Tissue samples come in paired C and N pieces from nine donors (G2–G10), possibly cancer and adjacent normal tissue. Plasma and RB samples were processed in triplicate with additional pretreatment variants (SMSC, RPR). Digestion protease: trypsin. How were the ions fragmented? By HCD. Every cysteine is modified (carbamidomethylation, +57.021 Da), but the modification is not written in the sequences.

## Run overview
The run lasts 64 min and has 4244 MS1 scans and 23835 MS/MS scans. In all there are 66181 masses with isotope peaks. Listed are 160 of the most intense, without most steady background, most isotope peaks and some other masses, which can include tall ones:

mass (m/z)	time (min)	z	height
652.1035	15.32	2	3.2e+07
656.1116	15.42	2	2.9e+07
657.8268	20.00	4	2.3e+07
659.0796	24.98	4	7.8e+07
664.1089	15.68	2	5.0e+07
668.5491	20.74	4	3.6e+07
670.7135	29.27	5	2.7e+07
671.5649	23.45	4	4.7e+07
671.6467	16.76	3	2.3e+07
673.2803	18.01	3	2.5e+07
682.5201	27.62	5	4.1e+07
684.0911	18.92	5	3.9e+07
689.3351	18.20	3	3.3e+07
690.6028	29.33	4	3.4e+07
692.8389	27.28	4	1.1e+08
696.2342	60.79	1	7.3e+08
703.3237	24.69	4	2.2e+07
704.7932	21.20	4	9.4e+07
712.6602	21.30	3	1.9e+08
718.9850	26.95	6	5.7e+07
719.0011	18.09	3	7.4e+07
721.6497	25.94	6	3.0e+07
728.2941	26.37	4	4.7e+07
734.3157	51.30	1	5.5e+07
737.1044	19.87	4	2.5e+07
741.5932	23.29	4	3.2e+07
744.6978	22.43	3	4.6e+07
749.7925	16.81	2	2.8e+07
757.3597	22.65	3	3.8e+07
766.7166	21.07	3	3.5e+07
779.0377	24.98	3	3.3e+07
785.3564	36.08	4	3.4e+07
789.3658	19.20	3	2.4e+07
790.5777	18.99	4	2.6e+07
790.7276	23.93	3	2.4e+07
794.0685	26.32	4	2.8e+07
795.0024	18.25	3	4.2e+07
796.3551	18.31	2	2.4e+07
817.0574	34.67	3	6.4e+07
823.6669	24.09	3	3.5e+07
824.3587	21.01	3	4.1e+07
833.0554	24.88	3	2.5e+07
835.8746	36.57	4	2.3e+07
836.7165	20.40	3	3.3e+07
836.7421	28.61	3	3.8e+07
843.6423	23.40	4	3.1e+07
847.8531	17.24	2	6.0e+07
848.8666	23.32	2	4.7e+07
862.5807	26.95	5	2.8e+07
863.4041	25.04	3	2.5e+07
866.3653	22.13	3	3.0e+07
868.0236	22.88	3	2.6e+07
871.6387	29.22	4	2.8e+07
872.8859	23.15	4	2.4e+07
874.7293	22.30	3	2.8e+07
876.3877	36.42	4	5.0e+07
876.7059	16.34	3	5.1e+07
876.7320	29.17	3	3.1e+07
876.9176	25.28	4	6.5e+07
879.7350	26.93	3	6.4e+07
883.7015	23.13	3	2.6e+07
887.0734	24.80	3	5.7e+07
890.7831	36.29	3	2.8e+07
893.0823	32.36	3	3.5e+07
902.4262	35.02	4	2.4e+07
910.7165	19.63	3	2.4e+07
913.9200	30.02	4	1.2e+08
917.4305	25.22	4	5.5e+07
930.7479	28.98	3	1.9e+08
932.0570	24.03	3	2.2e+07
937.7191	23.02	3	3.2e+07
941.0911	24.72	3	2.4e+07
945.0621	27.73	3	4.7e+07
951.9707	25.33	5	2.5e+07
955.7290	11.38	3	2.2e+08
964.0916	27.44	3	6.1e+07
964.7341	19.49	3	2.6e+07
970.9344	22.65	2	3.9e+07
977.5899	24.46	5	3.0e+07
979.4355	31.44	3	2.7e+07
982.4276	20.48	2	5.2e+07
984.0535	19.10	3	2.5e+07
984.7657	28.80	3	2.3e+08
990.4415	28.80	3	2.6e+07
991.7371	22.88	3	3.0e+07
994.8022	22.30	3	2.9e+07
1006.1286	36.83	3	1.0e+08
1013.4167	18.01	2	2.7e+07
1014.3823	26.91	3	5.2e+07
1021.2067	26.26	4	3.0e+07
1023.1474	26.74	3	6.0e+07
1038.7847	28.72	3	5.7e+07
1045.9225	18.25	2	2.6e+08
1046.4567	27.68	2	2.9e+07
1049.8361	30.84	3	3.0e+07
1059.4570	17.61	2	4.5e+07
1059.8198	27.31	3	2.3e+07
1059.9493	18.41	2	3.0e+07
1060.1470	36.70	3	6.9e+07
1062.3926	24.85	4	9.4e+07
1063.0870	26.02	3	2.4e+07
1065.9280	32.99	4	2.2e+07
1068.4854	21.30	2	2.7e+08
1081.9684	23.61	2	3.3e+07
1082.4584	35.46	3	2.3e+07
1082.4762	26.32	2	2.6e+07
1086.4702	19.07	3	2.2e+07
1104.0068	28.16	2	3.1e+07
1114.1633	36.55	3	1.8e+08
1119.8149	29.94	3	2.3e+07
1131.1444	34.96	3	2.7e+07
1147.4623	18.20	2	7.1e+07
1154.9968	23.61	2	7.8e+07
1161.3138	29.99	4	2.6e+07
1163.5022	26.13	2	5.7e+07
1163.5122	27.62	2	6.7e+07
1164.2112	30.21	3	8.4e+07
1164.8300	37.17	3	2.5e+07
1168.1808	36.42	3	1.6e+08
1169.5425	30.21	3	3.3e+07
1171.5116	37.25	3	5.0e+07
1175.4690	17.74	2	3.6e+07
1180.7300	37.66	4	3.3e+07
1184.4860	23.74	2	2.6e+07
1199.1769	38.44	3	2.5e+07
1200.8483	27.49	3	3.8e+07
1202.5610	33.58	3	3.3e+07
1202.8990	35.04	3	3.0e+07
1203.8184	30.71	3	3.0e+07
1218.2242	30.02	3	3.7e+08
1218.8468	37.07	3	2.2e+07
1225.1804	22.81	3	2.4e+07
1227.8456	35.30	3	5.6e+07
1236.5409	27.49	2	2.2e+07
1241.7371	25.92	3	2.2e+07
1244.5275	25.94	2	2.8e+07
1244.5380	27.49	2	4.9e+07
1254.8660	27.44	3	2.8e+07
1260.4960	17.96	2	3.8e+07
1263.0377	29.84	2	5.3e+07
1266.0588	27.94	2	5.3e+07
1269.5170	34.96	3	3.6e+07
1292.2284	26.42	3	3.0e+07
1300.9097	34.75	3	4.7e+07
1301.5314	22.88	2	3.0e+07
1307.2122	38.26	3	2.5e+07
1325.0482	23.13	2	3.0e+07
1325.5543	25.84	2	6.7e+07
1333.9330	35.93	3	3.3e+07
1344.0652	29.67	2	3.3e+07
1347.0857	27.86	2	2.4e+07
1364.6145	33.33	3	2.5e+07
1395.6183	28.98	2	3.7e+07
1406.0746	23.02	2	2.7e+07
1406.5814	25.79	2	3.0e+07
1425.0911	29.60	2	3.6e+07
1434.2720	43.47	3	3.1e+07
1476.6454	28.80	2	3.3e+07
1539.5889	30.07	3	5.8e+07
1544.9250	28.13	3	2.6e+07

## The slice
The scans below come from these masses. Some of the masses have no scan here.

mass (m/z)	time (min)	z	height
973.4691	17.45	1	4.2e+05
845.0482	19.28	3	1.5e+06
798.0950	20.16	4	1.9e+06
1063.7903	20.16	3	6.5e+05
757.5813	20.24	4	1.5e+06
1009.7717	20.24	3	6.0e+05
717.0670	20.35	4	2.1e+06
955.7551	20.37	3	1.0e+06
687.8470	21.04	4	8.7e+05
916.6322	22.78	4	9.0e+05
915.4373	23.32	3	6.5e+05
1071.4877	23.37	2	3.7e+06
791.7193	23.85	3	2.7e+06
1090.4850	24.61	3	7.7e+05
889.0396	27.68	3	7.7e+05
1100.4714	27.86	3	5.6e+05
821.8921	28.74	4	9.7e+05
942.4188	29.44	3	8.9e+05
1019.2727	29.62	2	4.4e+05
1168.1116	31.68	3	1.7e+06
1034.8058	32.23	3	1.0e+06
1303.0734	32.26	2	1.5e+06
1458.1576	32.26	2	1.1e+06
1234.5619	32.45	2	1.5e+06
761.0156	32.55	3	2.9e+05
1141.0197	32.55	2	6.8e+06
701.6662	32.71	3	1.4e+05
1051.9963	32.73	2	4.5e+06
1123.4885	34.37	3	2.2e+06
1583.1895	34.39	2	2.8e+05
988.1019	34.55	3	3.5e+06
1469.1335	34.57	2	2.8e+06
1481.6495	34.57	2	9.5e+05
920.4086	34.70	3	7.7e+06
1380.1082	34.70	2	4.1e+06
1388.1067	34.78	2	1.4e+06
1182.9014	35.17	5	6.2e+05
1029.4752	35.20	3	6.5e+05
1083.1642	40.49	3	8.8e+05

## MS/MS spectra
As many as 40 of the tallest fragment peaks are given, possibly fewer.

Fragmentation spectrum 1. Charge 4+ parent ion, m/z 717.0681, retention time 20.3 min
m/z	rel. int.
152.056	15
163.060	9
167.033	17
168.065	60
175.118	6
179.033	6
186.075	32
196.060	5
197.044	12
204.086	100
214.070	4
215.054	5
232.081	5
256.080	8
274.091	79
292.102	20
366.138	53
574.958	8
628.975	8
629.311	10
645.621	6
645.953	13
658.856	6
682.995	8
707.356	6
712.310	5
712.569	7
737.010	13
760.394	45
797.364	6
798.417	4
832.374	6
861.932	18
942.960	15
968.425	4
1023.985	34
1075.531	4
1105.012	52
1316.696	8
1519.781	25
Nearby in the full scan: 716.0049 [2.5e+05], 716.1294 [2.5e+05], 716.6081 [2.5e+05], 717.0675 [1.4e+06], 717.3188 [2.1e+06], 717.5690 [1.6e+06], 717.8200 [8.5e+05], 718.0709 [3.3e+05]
Peak labels:
* 168.065 = HexNAc-2H2O oxonium
* 175.118 = y1
* 186.075 = HexNAc-H2O oxonium
* 204.086 = HexNAc oxonium
* 274.091 = NeuAc-H2O oxonium
* 292.102 = NeuAc oxonium
* 366.138 = HexHexNAc oxonium
* 574.958 = Y2+++
* 628.975 = Y3+++
* 629.311 = Y3+++ isotope
* 658.856 = Y0++
* 682.995 = Y4+++
* 737.010 = Y5+++
* 760.394 = Y1++
* 798.417 = y7
* 861.932 = Y2++
* 942.960 = Y3++
* 1023.985 = Y4++
* 1075.531 = y9
* 1105.012 = Y5++
* 1316.696 = Y0
* 1519.781 = Y1
Interpretation: KLN[+1548.5448]YTLSQGHR
Estimated confidence: 0.90

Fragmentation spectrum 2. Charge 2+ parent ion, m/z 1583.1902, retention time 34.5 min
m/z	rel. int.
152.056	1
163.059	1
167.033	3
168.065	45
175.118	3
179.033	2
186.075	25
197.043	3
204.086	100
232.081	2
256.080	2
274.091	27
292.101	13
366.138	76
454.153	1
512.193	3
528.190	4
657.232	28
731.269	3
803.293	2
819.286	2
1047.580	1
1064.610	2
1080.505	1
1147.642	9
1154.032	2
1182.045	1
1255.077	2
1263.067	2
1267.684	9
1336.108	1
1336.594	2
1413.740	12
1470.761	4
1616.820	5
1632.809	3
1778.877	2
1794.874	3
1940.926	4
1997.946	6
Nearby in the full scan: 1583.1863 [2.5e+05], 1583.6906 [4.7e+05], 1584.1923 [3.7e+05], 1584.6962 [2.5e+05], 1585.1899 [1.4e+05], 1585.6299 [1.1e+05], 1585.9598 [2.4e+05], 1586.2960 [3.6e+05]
Peak labels: no assignments
Interpretation: no confident match

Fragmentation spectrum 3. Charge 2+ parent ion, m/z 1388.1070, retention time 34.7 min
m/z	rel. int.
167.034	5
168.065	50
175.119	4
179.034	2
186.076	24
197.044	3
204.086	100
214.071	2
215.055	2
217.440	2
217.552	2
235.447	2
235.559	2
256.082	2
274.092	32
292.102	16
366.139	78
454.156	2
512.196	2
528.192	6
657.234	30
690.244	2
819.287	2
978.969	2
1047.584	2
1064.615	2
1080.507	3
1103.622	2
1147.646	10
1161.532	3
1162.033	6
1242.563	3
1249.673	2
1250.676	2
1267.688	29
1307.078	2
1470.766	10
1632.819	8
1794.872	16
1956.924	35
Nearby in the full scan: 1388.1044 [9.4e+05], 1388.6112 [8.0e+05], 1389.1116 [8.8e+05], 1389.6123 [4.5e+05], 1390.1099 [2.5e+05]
Peak labels: no assignments
Interpretation: unidentified

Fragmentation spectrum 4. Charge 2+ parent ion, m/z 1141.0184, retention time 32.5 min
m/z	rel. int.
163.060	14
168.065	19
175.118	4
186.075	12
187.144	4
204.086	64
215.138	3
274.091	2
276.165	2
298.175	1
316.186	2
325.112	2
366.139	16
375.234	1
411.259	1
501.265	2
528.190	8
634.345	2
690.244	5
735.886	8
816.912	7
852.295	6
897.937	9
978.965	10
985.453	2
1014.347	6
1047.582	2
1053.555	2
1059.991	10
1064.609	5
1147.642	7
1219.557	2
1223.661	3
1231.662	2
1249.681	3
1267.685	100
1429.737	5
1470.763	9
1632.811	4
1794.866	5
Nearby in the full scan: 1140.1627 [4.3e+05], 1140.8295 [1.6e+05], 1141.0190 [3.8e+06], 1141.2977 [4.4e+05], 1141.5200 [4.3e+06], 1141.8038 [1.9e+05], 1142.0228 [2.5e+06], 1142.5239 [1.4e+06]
Peak labels:
* 168.065 = HexNAc-2H2O oxonium
* 175.118 = y1
* 186.075 = HexNAc-H2O oxonium
* 187.144 = a2
* 204.086 = HexNAc oxonium
* 215.138 = b2
* 276.165 = y2
* 298.175 = b3-H2O
* 316.186 = b3
* 366.139 = HexHexNAc oxonium
* 375.234 = y3
* 411.259 = b4-H2O
* 528.190 = Hex2HexNAc oxonium
* 634.345 = Y1++
* 735.886 = Y2++
* 816.912 = Y3++
* 897.937 = Y4++
* 978.965 = Y5++
* 1064.609 = Y0
* 1267.685 = Y1
* 1470.763 = Y2
* 1632.811 = Y3
* 1794.866 = Y4
Interpretation: TLTLFN[+1216.4229]VTR
Estimated confidence: 0.90

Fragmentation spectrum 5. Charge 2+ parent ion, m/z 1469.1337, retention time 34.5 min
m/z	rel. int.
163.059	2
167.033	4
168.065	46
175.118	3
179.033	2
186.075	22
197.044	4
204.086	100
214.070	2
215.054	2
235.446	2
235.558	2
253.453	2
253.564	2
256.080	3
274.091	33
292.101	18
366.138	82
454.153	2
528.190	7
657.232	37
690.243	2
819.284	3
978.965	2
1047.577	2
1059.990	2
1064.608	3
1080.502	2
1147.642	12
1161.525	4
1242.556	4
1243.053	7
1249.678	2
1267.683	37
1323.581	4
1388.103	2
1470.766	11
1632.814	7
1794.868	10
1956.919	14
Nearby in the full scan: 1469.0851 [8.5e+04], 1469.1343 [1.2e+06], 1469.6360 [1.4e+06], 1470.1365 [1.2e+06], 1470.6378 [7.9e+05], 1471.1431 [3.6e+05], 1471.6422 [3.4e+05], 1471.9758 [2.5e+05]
Peak labels: no assignments
Interpretation: no reliable match

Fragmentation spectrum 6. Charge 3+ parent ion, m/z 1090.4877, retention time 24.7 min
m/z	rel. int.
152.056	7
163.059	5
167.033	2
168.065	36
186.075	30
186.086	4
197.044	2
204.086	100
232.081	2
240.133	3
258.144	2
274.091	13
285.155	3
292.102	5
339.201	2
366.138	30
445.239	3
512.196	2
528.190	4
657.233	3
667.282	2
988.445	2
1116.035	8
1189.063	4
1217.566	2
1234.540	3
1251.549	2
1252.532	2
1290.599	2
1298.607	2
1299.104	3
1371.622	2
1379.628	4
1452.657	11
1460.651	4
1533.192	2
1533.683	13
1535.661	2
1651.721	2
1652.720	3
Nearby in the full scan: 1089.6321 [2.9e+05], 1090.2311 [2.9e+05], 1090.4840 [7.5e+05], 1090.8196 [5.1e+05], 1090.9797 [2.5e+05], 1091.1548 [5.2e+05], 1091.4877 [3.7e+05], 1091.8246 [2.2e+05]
Peak labels: no assignments
Interpretation: not identified

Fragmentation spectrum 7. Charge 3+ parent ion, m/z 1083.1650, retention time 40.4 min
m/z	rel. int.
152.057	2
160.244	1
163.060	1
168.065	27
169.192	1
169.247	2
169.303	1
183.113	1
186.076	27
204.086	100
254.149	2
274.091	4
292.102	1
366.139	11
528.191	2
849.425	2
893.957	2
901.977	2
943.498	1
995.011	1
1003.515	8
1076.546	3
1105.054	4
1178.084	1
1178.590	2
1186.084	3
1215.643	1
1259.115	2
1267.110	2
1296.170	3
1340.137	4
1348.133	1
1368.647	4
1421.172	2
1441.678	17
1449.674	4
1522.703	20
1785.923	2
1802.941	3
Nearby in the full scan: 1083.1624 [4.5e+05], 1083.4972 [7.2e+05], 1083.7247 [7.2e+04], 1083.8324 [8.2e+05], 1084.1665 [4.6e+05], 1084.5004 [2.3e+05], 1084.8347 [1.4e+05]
Peak labels: no assignments
Interpretation: unidentified

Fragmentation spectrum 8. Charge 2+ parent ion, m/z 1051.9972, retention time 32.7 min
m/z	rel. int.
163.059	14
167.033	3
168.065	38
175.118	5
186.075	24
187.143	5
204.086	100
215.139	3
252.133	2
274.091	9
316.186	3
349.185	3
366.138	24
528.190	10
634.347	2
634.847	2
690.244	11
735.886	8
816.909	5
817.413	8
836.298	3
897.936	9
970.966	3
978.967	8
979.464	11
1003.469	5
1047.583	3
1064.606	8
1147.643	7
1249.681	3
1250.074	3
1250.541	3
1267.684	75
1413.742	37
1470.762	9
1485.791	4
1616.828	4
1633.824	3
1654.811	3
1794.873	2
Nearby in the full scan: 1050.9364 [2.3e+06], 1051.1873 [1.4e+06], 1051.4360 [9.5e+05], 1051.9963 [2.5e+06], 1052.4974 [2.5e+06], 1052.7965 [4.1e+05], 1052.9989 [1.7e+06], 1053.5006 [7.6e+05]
Peak labels:
* 168.065 = HexNAc-2H2O oxonium
* 175.118 = y1
* 186.075 = HexNAc-H2O oxonium
* 187.143 = a2
* 204.086 = HexNAc oxonium
* 215.139 = b2
* 316.186 = b3
* 366.138 = HexHexNAc oxonium
* 528.190 = Hex2HexNAc oxonium
* 634.347 = Y1++
* 634.847 = Y1++ isotope
* 735.886 = Y2++
* 816.909 = Y3++
* 817.413 = Y3++ isotope
* 897.936 = Y4++
* 978.967 = Y5++
* 979.464 = Y5++ isotope
* 1064.606 = Y0
* 1267.684 = Y1
* 1413.742 = Y1+Fuc
* 1470.762 = Y2
* 1616.828 = Y2+Fuc
* 1794.873 = Y4
Interpretation: TLTLFNVTR with an N-glycan of about 1038 Da, composition not settled
Estimated confidence: 0.90

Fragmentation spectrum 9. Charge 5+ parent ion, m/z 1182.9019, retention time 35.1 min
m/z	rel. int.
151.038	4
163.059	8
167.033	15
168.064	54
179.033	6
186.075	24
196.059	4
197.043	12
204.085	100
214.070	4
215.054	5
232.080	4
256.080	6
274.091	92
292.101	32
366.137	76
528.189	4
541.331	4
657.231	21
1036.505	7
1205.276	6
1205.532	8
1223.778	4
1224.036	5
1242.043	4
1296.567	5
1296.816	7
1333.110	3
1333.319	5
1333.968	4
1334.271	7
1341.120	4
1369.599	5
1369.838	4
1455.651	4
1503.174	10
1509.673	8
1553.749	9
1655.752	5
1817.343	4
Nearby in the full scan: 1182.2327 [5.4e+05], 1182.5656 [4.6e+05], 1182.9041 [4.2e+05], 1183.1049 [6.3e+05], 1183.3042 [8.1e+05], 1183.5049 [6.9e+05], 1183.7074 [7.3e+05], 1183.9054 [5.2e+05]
Peak labels: no assignments
Interpretation: no confident match

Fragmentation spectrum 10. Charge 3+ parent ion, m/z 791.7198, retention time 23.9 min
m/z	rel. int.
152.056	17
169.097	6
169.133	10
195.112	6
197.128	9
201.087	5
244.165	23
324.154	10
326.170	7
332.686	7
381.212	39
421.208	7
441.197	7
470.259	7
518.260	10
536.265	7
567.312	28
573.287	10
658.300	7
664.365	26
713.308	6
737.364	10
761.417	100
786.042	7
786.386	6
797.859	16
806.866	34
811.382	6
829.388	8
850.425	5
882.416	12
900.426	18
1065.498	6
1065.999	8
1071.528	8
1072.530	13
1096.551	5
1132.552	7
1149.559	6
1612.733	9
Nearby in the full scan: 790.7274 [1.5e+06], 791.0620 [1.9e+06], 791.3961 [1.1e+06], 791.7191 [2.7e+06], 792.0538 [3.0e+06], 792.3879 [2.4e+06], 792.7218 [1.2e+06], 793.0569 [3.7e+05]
Peak labels:
* 169.097 = internal AP
* 169.133 = internal PV-CO
* 195.112 = internal PP
* 197.128 = internal PV
* 201.087 = internal EA
* 244.165 = y2
* 324.154 = internal PPE
* 326.170 = internal PVE
* 332.686 = y6++
* 381.212 = y7++
* 421.208 = internal PPPE
* 441.197 = internal PVED
* 470.259 = y4
* 518.260 = internal PPPPE
* 567.312 = y5
* 664.365 = y6
* 737.364 = y14++
* 761.417 = y7
* 786.042 = p-NH3+++
* 797.859 = b15-H2O++
* 806.866 = b15++
* 811.382 = b7-H2O
* 829.388 = b7
* 882.416 = b8-H2O
* 900.426 = b8
* 1065.498 = b20++
* 1065.999 = y20++
* 1096.551 = b10
* 1612.733 = b15
Interpretation: ELKEEAEAPVEDGSQPPPPEPK
Estimated confidence: 0.90

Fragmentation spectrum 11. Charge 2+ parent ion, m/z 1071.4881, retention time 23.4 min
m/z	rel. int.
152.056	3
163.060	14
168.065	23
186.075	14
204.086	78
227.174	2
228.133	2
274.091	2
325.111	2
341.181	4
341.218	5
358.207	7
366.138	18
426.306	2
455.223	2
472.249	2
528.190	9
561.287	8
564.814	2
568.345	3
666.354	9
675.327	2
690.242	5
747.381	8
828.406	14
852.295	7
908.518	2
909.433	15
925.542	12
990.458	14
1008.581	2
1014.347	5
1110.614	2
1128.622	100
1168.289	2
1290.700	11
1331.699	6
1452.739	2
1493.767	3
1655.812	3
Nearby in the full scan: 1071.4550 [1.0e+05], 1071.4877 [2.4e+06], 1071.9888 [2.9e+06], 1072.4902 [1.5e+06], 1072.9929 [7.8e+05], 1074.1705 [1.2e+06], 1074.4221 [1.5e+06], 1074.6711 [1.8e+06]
Peak labels:
* 168.065 = HexNAc-2H2O oxonium
* 186.075 = HexNAc-H2O oxonium
* 204.086 = HexNAc oxonium
* 227.174 = b2
* 228.133 = internal LN
* 341.181 = y3-NH3
* 341.218 = b3
* 358.207 = y3
* 366.138 = HexHexNAc oxonium
* 455.223 = y4-NH3
* 472.249 = y4
* 528.190 = Hex2HexNAc oxonium
* 564.814 = Y1++
* 568.345 = b5
* 666.354 = Y2++
* 747.381 = Y3++
* 828.406 = Y4++
* 909.433 = Y5++
* 925.542 = Y0
* 1128.622 = Y1
* 1331.699 = Y2
* 1493.767 = Y3
* 1655.812 = Y4
Interpretation: LLNINPN[+1216.4229]K
Estimated confidence: 0.90

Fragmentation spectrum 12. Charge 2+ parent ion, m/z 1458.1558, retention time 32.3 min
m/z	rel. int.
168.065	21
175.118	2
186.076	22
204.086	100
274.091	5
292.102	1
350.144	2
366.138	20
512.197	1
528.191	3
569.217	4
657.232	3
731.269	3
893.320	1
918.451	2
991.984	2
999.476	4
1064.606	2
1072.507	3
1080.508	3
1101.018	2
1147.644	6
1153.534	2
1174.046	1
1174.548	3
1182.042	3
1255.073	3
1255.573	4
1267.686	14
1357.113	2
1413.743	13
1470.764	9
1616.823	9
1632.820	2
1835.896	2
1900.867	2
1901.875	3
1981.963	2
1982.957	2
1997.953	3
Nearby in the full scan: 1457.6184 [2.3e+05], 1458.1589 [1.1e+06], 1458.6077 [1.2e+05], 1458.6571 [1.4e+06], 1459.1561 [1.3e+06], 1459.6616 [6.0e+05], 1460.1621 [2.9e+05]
Peak labels: no assignments
Interpretation: not identified

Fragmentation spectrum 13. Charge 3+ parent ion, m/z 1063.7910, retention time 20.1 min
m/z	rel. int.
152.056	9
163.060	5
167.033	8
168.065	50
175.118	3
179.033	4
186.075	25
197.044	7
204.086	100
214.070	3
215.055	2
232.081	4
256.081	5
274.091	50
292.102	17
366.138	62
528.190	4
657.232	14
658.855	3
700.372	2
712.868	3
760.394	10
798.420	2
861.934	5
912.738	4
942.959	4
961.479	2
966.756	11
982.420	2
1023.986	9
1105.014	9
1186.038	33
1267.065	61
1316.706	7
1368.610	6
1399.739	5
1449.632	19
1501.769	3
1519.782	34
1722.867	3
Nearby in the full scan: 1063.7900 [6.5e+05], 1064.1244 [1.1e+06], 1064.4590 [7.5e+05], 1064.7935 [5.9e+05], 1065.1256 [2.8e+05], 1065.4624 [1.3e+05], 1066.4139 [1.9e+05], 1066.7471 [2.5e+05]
Peak labels:
* 168.065 = HexNAc-2H2O oxonium
* 175.118 = y1
* 186.075 = HexNAc-H2O oxonium
* 204.086 = HexNAc oxonium
* 274.091 = NeuAc-H2O oxonium
* 292.102 = NeuAc oxonium
* 366.138 = HexHexNAc oxonium
* 528.190 = Hex2HexNAc oxonium
* 657.232 = HexHexNAcNeuAc oxonium
* 658.855 = Y0++
* 760.394 = Y1++
* 798.420 = y7
* 861.934 = Y2++
* 942.959 = Y3++
* 961.479 = y8
* 1023.986 = Y4++
* 1105.014 = Y5++
* 1316.706 = Y0
* 1519.782 = Y1
* 1722.867 = Y2
Interpretation: KLN[+1872.6505]YTLSQGHR
Estimated confidence: 0.90

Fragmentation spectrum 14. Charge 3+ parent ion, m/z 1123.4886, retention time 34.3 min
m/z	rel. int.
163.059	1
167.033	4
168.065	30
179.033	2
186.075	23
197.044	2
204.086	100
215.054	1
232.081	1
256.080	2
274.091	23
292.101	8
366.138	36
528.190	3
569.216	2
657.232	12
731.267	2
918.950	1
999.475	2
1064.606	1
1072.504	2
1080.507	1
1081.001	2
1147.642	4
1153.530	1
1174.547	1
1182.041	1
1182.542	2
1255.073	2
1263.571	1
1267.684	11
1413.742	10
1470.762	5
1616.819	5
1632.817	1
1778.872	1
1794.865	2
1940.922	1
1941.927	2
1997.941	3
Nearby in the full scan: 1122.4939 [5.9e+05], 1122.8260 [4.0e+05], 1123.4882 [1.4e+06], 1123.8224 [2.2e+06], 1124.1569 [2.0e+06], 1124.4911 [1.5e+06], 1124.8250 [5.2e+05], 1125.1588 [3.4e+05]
Peak labels: no assignments
Interpretation: no peptide assigned

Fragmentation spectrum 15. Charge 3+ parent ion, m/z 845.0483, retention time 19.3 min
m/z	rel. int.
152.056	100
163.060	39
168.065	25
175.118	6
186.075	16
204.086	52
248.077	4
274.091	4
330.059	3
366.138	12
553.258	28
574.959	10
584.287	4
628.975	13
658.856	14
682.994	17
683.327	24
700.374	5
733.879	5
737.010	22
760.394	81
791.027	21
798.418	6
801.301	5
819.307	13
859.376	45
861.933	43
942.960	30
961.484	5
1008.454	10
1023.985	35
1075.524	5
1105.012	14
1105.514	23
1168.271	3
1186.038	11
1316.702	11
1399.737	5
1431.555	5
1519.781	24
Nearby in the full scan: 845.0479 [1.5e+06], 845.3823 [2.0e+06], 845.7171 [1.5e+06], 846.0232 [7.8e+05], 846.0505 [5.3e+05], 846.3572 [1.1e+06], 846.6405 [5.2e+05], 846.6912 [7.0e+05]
Peak labels:
* 168.065 = HexNAc-2H2O oxonium
* 175.118 = y1
* 186.075 = HexNAc-H2O oxonium
* 204.086 = HexNAc oxonium
* 366.138 = HexHexNAc oxonium
* 574.959 = Y2+++
* 584.287 = y5
* 628.975 = Y3+++
* 658.856 = Y0++
* 682.994 = Y4+++
* 683.327 = Y4+++ isotope
* 737.010 = Y5+++
* 760.394 = Y1++
* 798.418 = y7
* 861.933 = Y2++
* 942.960 = Y3++
* 961.484 = y8
* 1023.985 = Y4++
* 1075.524 = y9
* 1105.012 = Y5++
* 1105.514 = Y5++ isotope
* 1316.702 = Y0
* 1519.781 = Y1
Interpretation: KLN[+1216.4229]YTLSQGHR
Estimated confidence: 0.90

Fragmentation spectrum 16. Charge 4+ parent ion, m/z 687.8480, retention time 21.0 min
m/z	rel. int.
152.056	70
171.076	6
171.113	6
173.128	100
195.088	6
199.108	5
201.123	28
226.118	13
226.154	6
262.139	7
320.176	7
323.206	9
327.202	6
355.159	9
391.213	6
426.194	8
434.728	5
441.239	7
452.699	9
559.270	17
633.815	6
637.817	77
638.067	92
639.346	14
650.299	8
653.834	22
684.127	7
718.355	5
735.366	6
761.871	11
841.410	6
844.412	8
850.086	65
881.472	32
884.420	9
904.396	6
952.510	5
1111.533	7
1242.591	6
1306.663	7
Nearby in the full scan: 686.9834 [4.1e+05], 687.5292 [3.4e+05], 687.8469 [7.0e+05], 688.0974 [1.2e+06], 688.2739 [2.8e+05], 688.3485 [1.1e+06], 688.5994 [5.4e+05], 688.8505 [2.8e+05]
Peak labels:
* 171.113 = internal PT-CO
* 173.128 = a2
* 199.108 = internal PT
* 201.123 = b2
* 226.118 = internal PQ
* 226.154 = internal KP
* 262.139 = y2
* 323.206 = internal PPK
* 327.202 = internal PTK
* 355.159 = internal EPQ
* 426.194 = internal PQEA
* 441.239 = y8++
* 559.270 = y5
* 637.817 = y25++++
* 638.067 = y25++++ isotope
* 653.834 = y12++
* 718.355 = y13++
* 761.871 = y14++
* 850.086 = y25+++
* 881.472 = y8
* 884.420 = y17++
* 952.510 = y9
* 1111.533 = y22++
* 1306.663 = y12
Interpretation: SLPTKPTQGASSASEPQEAPPKPAEDK
Estimated confidence: 0.90

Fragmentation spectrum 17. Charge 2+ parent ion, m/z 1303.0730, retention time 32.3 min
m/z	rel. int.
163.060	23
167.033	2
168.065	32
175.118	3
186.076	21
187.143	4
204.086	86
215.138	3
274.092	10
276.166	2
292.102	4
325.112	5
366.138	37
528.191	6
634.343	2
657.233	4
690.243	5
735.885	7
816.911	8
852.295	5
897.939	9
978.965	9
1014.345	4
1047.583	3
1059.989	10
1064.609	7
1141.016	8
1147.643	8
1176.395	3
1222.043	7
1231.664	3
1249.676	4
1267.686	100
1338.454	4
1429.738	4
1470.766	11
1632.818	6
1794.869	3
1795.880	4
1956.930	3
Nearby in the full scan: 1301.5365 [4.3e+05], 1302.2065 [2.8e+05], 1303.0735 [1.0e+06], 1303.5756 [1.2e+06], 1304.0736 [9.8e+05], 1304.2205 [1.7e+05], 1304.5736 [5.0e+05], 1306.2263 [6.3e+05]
Peak labels:
* 168.065 = HexNAc-2H2O oxonium
* 175.118 = y1
* 186.076 = HexNAc-H2O oxonium
* 187.143 = a2
* 204.086 = HexNAc oxonium
* 215.138 = b2
* 276.166 = y2
* 366.138 = HexHexNAc oxonium
* 528.191 = Hex2HexNAc oxonium
* 634.343 = Y1++
* 735.885 = Y2++
* 816.911 = Y3++
* 897.939 = Y4++
* 978.965 = Y5++
* 1064.609 = Y0
* 1267.686 = Y1
* 1470.766 = Y2
* 1632.818 = Y3
* 1794.869 = Y4
* 1795.880 = Y4 isotope
* 1956.930 = Y5
Interpretation: TLTLFNVTR, glycosylated (about 1541 Da of glycan, composition uncertain)
Estimated confidence: 0.90

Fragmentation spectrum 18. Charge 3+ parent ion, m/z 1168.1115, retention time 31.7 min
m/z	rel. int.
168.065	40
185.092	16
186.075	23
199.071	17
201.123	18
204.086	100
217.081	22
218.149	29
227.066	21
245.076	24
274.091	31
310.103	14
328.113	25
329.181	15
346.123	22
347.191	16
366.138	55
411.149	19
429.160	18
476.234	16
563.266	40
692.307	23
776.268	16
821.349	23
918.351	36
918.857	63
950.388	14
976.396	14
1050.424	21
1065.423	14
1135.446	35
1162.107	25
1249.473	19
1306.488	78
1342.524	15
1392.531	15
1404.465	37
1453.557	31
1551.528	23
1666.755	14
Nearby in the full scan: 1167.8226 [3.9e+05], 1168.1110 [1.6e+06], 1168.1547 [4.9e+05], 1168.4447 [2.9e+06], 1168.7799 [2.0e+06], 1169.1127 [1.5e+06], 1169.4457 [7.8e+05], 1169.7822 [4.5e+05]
Peak labels:
* 201.123 = y2-NH3
* 217.081 = a2
* 218.149 = y2
* 227.066 = b2-H2O
* 245.076 = b2
* 328.113 = b3-H2O
* 329.181 = y3-H2O
* 346.123 = b3
* 347.191 = y3
* 429.160 = b4-H2O
* 476.234 = y4
* 563.266 = y5
* 692.307 = y6
* 776.268 = y13++
* 821.349 = y7
* 950.388 = y8
* 976.396 = b19++
* 1065.423 = y9
* 1135.446 = p-H3PO4+++
* 1162.107 = p-H2O+++
* 1249.473 = y11-H3PO4
* 1306.488 = y12-H3PO4
* 1392.531 = y24++
* 1404.465 = y12
* 1453.557 = y13-H3PO4
* 1551.528 = y13
Interpretation: EDTTGSGATDSKDDDDIDLFGS[+79.9663]DDEEESEEAK
Estimated confidence: 0.90

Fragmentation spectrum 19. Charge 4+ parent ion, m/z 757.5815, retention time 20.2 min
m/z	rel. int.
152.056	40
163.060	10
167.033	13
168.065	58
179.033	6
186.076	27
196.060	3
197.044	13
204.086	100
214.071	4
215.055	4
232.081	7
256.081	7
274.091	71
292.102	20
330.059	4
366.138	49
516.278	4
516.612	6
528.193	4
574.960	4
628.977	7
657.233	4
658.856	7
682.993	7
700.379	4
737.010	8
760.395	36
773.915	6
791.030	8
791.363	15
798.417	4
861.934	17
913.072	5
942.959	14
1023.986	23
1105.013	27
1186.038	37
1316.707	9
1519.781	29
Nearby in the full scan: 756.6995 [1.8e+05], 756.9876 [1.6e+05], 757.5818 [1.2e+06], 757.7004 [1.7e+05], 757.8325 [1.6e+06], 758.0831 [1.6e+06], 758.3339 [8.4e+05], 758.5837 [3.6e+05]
Peak labels: no assignments
Interpretation: unknown

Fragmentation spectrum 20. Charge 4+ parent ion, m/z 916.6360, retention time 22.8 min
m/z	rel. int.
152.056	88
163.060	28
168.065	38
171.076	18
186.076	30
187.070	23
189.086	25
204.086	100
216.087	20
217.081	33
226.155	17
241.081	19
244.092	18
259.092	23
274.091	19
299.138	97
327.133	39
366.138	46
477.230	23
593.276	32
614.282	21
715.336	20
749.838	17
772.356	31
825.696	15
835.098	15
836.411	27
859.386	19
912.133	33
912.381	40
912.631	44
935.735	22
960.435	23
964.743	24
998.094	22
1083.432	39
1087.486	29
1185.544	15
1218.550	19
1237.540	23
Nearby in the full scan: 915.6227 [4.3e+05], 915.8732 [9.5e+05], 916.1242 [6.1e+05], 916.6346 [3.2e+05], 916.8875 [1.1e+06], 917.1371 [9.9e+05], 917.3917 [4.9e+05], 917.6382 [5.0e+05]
Peak labels:
* 299.138 = a2
* 327.133 = b2
* 477.230 = y4
* 614.282 = y5
* 835.098 = y30++++
* 836.411 = y15++
* 912.133 = p-H2O++++
* 912.381 = p-NH3++++
* 912.631 = p-NH3++++ isotope
* 998.094 = y27+++
* 1087.486 = y19++
* 1218.550 = y11
* 1237.540 = y22++
Interpretation: YYSEETSSDQGNEDEEEPKEVSSSTELHSNEK
Estimated confidence: 0.90

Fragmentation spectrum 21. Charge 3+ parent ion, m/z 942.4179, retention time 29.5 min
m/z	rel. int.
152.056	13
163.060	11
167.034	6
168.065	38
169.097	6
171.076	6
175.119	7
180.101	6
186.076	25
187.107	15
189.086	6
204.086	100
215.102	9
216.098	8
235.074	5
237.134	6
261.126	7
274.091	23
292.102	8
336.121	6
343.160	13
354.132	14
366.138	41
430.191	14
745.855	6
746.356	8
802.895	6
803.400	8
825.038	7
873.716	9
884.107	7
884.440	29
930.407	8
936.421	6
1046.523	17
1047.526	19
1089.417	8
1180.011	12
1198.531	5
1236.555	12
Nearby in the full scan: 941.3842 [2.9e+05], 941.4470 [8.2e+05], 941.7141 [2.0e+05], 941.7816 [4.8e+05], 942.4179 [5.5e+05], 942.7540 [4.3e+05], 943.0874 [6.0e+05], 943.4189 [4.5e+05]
Peak labels:
* 187.107 = a2
* 189.086 = y2-H2O
* 215.102 = b2
* 336.121 = y3-H2O
* 343.160 = b3
* 354.132 = y3
* 430.191 = b4
* 1180.011 = b22++
* 1198.531 = y22++
* 1236.555 = b23++
Interpretation: DVQSPAPSENPDVSHPEEESNIIM[+15.9949]ST
Estimated confidence: 0.60

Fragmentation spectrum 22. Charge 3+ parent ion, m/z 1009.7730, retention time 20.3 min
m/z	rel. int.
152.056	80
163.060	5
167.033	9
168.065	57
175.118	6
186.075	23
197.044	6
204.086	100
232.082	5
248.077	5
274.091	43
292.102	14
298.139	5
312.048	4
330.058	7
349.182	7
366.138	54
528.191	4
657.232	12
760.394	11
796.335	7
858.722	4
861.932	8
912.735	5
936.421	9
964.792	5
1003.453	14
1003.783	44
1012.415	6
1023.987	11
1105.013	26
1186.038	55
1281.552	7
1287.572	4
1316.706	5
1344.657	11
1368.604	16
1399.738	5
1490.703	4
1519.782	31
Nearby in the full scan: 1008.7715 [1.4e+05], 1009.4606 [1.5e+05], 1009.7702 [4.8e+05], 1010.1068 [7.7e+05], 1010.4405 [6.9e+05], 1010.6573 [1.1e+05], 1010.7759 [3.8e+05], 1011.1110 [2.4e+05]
Peak labels: no assignments
Interpretation: no confident match

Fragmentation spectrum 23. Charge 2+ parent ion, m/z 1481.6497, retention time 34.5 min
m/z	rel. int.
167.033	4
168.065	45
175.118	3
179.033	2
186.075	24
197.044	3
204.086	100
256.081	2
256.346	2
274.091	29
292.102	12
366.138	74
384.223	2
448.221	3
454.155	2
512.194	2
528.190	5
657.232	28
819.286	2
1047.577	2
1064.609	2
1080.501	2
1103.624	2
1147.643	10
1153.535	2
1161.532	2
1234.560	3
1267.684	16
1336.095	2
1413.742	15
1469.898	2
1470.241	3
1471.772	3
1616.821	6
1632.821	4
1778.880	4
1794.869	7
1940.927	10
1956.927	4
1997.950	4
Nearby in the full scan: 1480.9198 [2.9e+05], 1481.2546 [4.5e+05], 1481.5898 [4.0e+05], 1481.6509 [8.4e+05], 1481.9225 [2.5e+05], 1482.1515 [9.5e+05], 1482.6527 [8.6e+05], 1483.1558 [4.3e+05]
Peak labels: no assignments
Interpretation: unknown

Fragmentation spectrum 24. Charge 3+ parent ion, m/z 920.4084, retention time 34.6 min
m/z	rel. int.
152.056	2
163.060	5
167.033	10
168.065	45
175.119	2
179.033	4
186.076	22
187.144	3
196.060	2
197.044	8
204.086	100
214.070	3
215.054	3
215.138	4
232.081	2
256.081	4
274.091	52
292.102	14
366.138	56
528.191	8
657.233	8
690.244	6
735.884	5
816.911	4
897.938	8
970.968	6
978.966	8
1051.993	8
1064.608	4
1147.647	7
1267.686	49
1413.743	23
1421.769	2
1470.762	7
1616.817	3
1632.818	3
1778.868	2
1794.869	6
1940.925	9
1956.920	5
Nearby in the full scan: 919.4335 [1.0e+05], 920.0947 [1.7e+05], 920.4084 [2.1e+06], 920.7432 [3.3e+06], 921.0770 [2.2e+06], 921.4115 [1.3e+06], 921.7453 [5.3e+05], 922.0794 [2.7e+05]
Peak labels:
* 168.065 = HexNAc-2H2O oxonium
* 175.119 = y1
* 186.076 = HexNAc-H2O oxonium
* 187.144 = a2
* 204.086 = HexNAc oxonium
* 215.138 = b2
* 274.091 = NeuAc-H2O oxonium
* 292.102 = NeuAc oxonium
* 366.138 = HexHexNAc oxonium
* 528.191 = Hex2HexNAc oxonium
* 657.233 = HexHexNAcNeuAc oxonium
* 735.884 = Y2++
* 816.911 = Y3++
* 897.938 = Y4++
* 978.966 = Y5++
* 1064.608 = Y0
* 1267.686 = Y1
* 1413.743 = Y1+Fuc
* 1470.762 = Y2
* 1616.817 = Y2+Fuc
* 1632.818 = Y3
* 1794.869 = Y4
* 1956.920 = Y5
Interpretation: TLTLFN[+1694.6027]VTR
Estimated confidence: 0.90

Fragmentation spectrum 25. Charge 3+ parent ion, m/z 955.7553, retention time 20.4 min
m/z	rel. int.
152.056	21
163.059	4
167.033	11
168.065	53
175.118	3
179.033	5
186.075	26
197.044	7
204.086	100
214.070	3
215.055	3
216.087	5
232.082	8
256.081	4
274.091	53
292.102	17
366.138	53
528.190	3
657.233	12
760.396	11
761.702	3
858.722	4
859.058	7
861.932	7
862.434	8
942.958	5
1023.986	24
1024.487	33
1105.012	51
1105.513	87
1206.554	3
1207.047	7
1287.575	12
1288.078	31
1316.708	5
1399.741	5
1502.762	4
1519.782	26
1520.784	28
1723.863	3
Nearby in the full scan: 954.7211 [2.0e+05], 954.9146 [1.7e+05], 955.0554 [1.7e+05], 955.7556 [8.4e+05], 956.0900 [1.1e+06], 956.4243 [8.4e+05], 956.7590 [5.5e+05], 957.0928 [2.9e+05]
Peak labels: no assignments
Interpretation: unknown

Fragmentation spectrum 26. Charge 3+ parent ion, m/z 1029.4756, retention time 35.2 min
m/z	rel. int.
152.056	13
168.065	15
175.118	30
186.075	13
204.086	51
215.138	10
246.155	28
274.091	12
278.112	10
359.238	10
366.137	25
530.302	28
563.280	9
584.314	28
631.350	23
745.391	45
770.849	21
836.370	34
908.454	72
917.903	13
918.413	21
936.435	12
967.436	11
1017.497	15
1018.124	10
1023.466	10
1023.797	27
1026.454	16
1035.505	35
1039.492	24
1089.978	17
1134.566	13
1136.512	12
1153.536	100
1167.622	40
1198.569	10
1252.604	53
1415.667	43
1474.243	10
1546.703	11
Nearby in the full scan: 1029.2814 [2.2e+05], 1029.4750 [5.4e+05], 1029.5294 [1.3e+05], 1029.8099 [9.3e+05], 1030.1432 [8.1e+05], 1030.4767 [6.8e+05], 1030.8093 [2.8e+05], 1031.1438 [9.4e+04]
Peak labels:
* 175.118 = y1
* 215.138 = b2
* 246.155 = y2
* 278.112 = internal YN
* 359.238 = y3
* 530.302 = y5
* 563.280 = b5
* 631.350 = y6
* 745.391 = y7
* 908.454 = y8
* 936.435 = b10
* 1017.497 = b11-H2O
* 1023.466 = p-H2O+++
* 1023.797 = p-NH3+++
* 1026.454 = y17++
* 1035.505 = b11
* 1039.492 = y9
* 1136.512 = y10-NH3
* 1153.536 = y10
* 1198.569 = b12
* 1252.604 = y11
* 1415.667 = y12
* 1546.703 = y13
Interpretation: ITYGQGSGTAVYNNNMYVNMYNTGNIAR
Estimated confidence: 0.99

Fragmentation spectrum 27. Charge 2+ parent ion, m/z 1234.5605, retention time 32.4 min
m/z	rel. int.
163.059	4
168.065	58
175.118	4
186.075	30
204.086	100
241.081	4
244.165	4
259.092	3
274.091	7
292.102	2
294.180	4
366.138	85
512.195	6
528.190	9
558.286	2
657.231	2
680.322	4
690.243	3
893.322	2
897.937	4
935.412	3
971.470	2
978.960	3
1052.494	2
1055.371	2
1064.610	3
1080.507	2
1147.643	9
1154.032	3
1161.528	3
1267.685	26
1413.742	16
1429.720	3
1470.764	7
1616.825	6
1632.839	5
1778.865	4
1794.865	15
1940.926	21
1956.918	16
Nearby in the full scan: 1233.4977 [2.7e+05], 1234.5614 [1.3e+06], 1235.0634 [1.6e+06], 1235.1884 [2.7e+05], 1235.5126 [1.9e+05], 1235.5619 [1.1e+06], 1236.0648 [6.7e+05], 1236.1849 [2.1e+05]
Peak labels: no assignments
Interpretation: no confident match

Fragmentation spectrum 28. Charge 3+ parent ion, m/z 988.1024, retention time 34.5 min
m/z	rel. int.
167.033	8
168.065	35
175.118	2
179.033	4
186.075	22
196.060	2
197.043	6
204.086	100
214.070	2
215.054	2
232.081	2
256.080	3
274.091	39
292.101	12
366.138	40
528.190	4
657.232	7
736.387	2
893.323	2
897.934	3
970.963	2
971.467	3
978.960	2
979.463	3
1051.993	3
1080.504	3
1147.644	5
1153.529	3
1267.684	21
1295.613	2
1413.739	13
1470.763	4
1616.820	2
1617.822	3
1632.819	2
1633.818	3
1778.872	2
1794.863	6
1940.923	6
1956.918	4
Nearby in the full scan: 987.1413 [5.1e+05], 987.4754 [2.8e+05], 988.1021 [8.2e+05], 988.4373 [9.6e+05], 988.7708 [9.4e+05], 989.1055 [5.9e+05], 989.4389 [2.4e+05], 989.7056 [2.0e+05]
Peak labels: no assignments
Interpretation: not identified

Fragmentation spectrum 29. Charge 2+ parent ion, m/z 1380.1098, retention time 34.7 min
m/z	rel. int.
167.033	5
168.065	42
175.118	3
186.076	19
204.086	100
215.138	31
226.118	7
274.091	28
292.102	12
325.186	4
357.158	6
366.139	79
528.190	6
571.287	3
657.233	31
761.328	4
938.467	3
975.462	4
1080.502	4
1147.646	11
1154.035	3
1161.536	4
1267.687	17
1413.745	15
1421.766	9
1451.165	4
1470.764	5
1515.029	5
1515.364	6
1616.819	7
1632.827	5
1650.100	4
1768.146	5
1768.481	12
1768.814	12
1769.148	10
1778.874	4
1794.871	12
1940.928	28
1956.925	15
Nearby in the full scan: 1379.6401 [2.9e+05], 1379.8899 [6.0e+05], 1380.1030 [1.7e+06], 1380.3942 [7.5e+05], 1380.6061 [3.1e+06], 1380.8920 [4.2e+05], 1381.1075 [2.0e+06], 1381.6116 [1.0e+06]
Peak labels:
* 168.065 = HexNAc-2H2O oxonium
* 175.118 = y1
* 186.076 = HexNAc-H2O oxonium
* 204.086 = HexNAc oxonium
* 215.138 = b2
* 274.091 = NeuAc-H2O oxonium
* 292.102 = NeuAc oxonium
* 366.139 = HexHexNAc oxonium
* 528.190 = Hex2HexNAc oxonium
* 657.233 = HexHexNAcNeuAc oxonium
* 1267.687 = Y1
* 1413.745 = Y1+Fuc
* 1470.764 = Y2
* 1616.819 = Y2+Fuc
* 1632.827 = Y3
* 1794.871 = Y4
* 1956.925 = Y5
Interpretation: TLTLFN[+1694.6027]VTR
Estimated confidence: 0.90

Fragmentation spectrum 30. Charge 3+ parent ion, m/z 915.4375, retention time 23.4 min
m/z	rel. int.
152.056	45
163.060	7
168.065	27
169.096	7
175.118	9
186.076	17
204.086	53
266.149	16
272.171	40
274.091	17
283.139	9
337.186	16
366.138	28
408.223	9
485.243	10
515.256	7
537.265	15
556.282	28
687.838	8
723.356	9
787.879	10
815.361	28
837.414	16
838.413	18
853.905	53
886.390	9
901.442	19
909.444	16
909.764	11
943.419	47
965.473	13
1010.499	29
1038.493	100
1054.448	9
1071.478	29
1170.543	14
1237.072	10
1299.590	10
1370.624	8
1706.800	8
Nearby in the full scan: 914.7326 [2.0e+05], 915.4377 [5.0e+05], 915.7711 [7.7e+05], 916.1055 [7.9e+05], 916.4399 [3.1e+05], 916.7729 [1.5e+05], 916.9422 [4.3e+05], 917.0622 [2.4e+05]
Peak labels:
* 169.096 = internal AP
* 175.118 = y1
* 266.149 = internal PPA
* 272.171 = y2
* 283.139 = internal PGQ
* 337.186 = internal PPAA
* 408.223 = internal PPAAA
* 485.243 = b4
* 515.256 = y4
* 537.265 = internal PPAAAE
* 556.282 = b5
* 687.838 = b14++
* 723.356 = b15++
* 787.879 = b16++
* 815.361 = y7
* 837.414 = b17++
* 838.413 = b8
* 853.905 = y17++
* 886.390 = y8
* 901.442 = b18++
* 909.444 = b9
* 909.764 = p-NH3+++
* 943.419 = y9
* 965.473 = b20++
* 1010.499 = a10
* 1038.493 = b10
* 1054.448 = y10-NH3
* 1071.478 = y10
* 1170.543 = y11
* 1237.072 = b25++
* 1299.590 = y12
* 1370.624 = y13
* 1706.800 = y17
Interpretation: RAQEAPGQAEPPAAAEVQGAGNENEPR
Estimated confidence: 0.99

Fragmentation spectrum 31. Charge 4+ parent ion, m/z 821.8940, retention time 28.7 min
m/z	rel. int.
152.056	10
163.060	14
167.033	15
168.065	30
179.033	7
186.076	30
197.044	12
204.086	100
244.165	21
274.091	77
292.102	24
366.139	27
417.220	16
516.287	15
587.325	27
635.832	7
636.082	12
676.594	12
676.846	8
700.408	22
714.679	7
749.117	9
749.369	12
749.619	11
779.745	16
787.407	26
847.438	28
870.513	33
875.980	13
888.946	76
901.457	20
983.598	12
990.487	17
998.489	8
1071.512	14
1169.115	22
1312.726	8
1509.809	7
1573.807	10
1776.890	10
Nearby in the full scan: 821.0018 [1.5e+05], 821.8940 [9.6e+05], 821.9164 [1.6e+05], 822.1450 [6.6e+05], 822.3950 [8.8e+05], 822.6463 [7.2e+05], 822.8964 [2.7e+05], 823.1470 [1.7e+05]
Peak labels: no assignments
Interpretation: no confident match

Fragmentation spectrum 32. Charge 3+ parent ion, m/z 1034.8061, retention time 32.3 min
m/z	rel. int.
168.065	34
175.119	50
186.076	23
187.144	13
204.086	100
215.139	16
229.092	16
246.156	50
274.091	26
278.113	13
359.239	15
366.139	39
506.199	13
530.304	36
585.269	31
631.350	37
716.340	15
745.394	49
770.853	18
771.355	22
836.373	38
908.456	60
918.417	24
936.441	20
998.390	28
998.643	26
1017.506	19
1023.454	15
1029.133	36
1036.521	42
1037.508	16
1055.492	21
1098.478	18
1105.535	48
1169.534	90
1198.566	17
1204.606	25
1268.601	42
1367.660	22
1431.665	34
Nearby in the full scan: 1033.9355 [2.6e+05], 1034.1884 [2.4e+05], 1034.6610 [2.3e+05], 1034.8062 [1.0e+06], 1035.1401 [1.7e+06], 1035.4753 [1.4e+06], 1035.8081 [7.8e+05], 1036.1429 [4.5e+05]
Compared with scan 26, the neutral mass is about 15.99 Da heavier. The peaks in common include that scan's b12, y1, y2, y3, y5, y6, y7 and y8. Moved by the same mass: that scan's y9 to 1055.492, y10 to 1169.534, y11 to 1268.601, y12 to 1431.665.
Peak labels:
* 175.119 = y1
* 187.144 = a2
* 215.139 = b2
* 229.092 = internal NN
* 246.156 = y2
* 278.113 = internal YN
* 359.239 = y3
* 506.199 = internal YNNN
* 530.304 = y5
* 585.269 = y10++
* 631.350 = y6
* 716.340 = y12++
* 745.394 = y7
* 908.456 = y8
* 936.441 = b10
* 1017.506 = b11-H2O
* 1029.133 = p-NH3+++
* 1055.492 = y9
* 1105.535 = y10-CH4SO
* 1169.534 = y10
* 1198.566 = b12
* 1204.606 = y11-CH4SO
* 1268.601 = y11
* 1367.660 = y12-CH4SO
* 1431.665 = y12
Interpretation: ITYGQGSGTAVYNNNMYVNM[+15.9949]YNTGNIAR
Estimated confidence: 0.99

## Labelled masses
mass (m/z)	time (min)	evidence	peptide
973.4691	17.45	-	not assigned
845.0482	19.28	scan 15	KLN[+1216.4229]YTLSQGHR
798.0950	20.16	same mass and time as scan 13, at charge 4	KLN[+1872.6505]YTLSQGHR
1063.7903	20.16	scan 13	KLN[+1872.6505]YTLSQGHR
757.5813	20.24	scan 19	not assigned
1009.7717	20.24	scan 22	not assigned
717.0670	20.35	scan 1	KLN[+1548.5448]YTLSQGHR
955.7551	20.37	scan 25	not assigned
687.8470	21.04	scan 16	SLPTKPTQGASSASEPQEAPPKPAEDK
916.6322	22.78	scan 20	YYSEETSSDQGNEDEEEPKEVSSSTELHSNEK
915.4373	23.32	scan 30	RAQEAPGQAEPPAAAEVQGAGNENEPR
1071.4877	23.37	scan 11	LLNINPN[+1216.4229]K
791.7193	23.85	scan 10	ELKEEAEAPVEDGSQPPPPEPK
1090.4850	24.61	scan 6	not assigned
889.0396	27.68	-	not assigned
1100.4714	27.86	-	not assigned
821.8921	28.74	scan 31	not assigned
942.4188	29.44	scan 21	DVQSPAPSENPDVSHPEEESNIIM[+15.9949]ST (uncertain)
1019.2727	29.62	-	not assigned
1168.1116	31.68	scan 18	EDTTGSGATDSKDDDDIDLFGS[+79.9663]DDEEESEEAK
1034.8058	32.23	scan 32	ITYGQGSGTAVYNNNMYVNM[+15.9949]YNTGNIAR
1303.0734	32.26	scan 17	TLTLFNVTR, glycosylated (about 1541 Da of glycan, composition uncertain)
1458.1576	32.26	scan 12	not assigned
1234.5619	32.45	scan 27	not assigned
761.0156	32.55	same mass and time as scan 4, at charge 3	TLTLFN[+1216.4229]VTR
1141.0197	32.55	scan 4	TLTLFN[+1216.4229]VTR
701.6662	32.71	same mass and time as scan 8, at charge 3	TLTLFNVTR carrying about 1038 Da of N-glycan of unsettled composition
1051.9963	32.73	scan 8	TLTLFNVTR with an N-glycan of about 1038 Da, composition not settled
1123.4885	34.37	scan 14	not assigned
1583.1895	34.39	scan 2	not assigned
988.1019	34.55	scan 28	not assigned
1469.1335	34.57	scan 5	not assigned
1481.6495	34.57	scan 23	not assigned
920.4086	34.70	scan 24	TLTLFN[+1694.6027]VTR
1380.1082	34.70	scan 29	TLTLFN[+1694.6027]VTR
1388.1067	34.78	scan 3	not assigned
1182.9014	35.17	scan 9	not assigned
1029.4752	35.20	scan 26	ITYGQGSGTAVYNNNMYVNMYNTGNIAR
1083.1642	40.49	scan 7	not assigned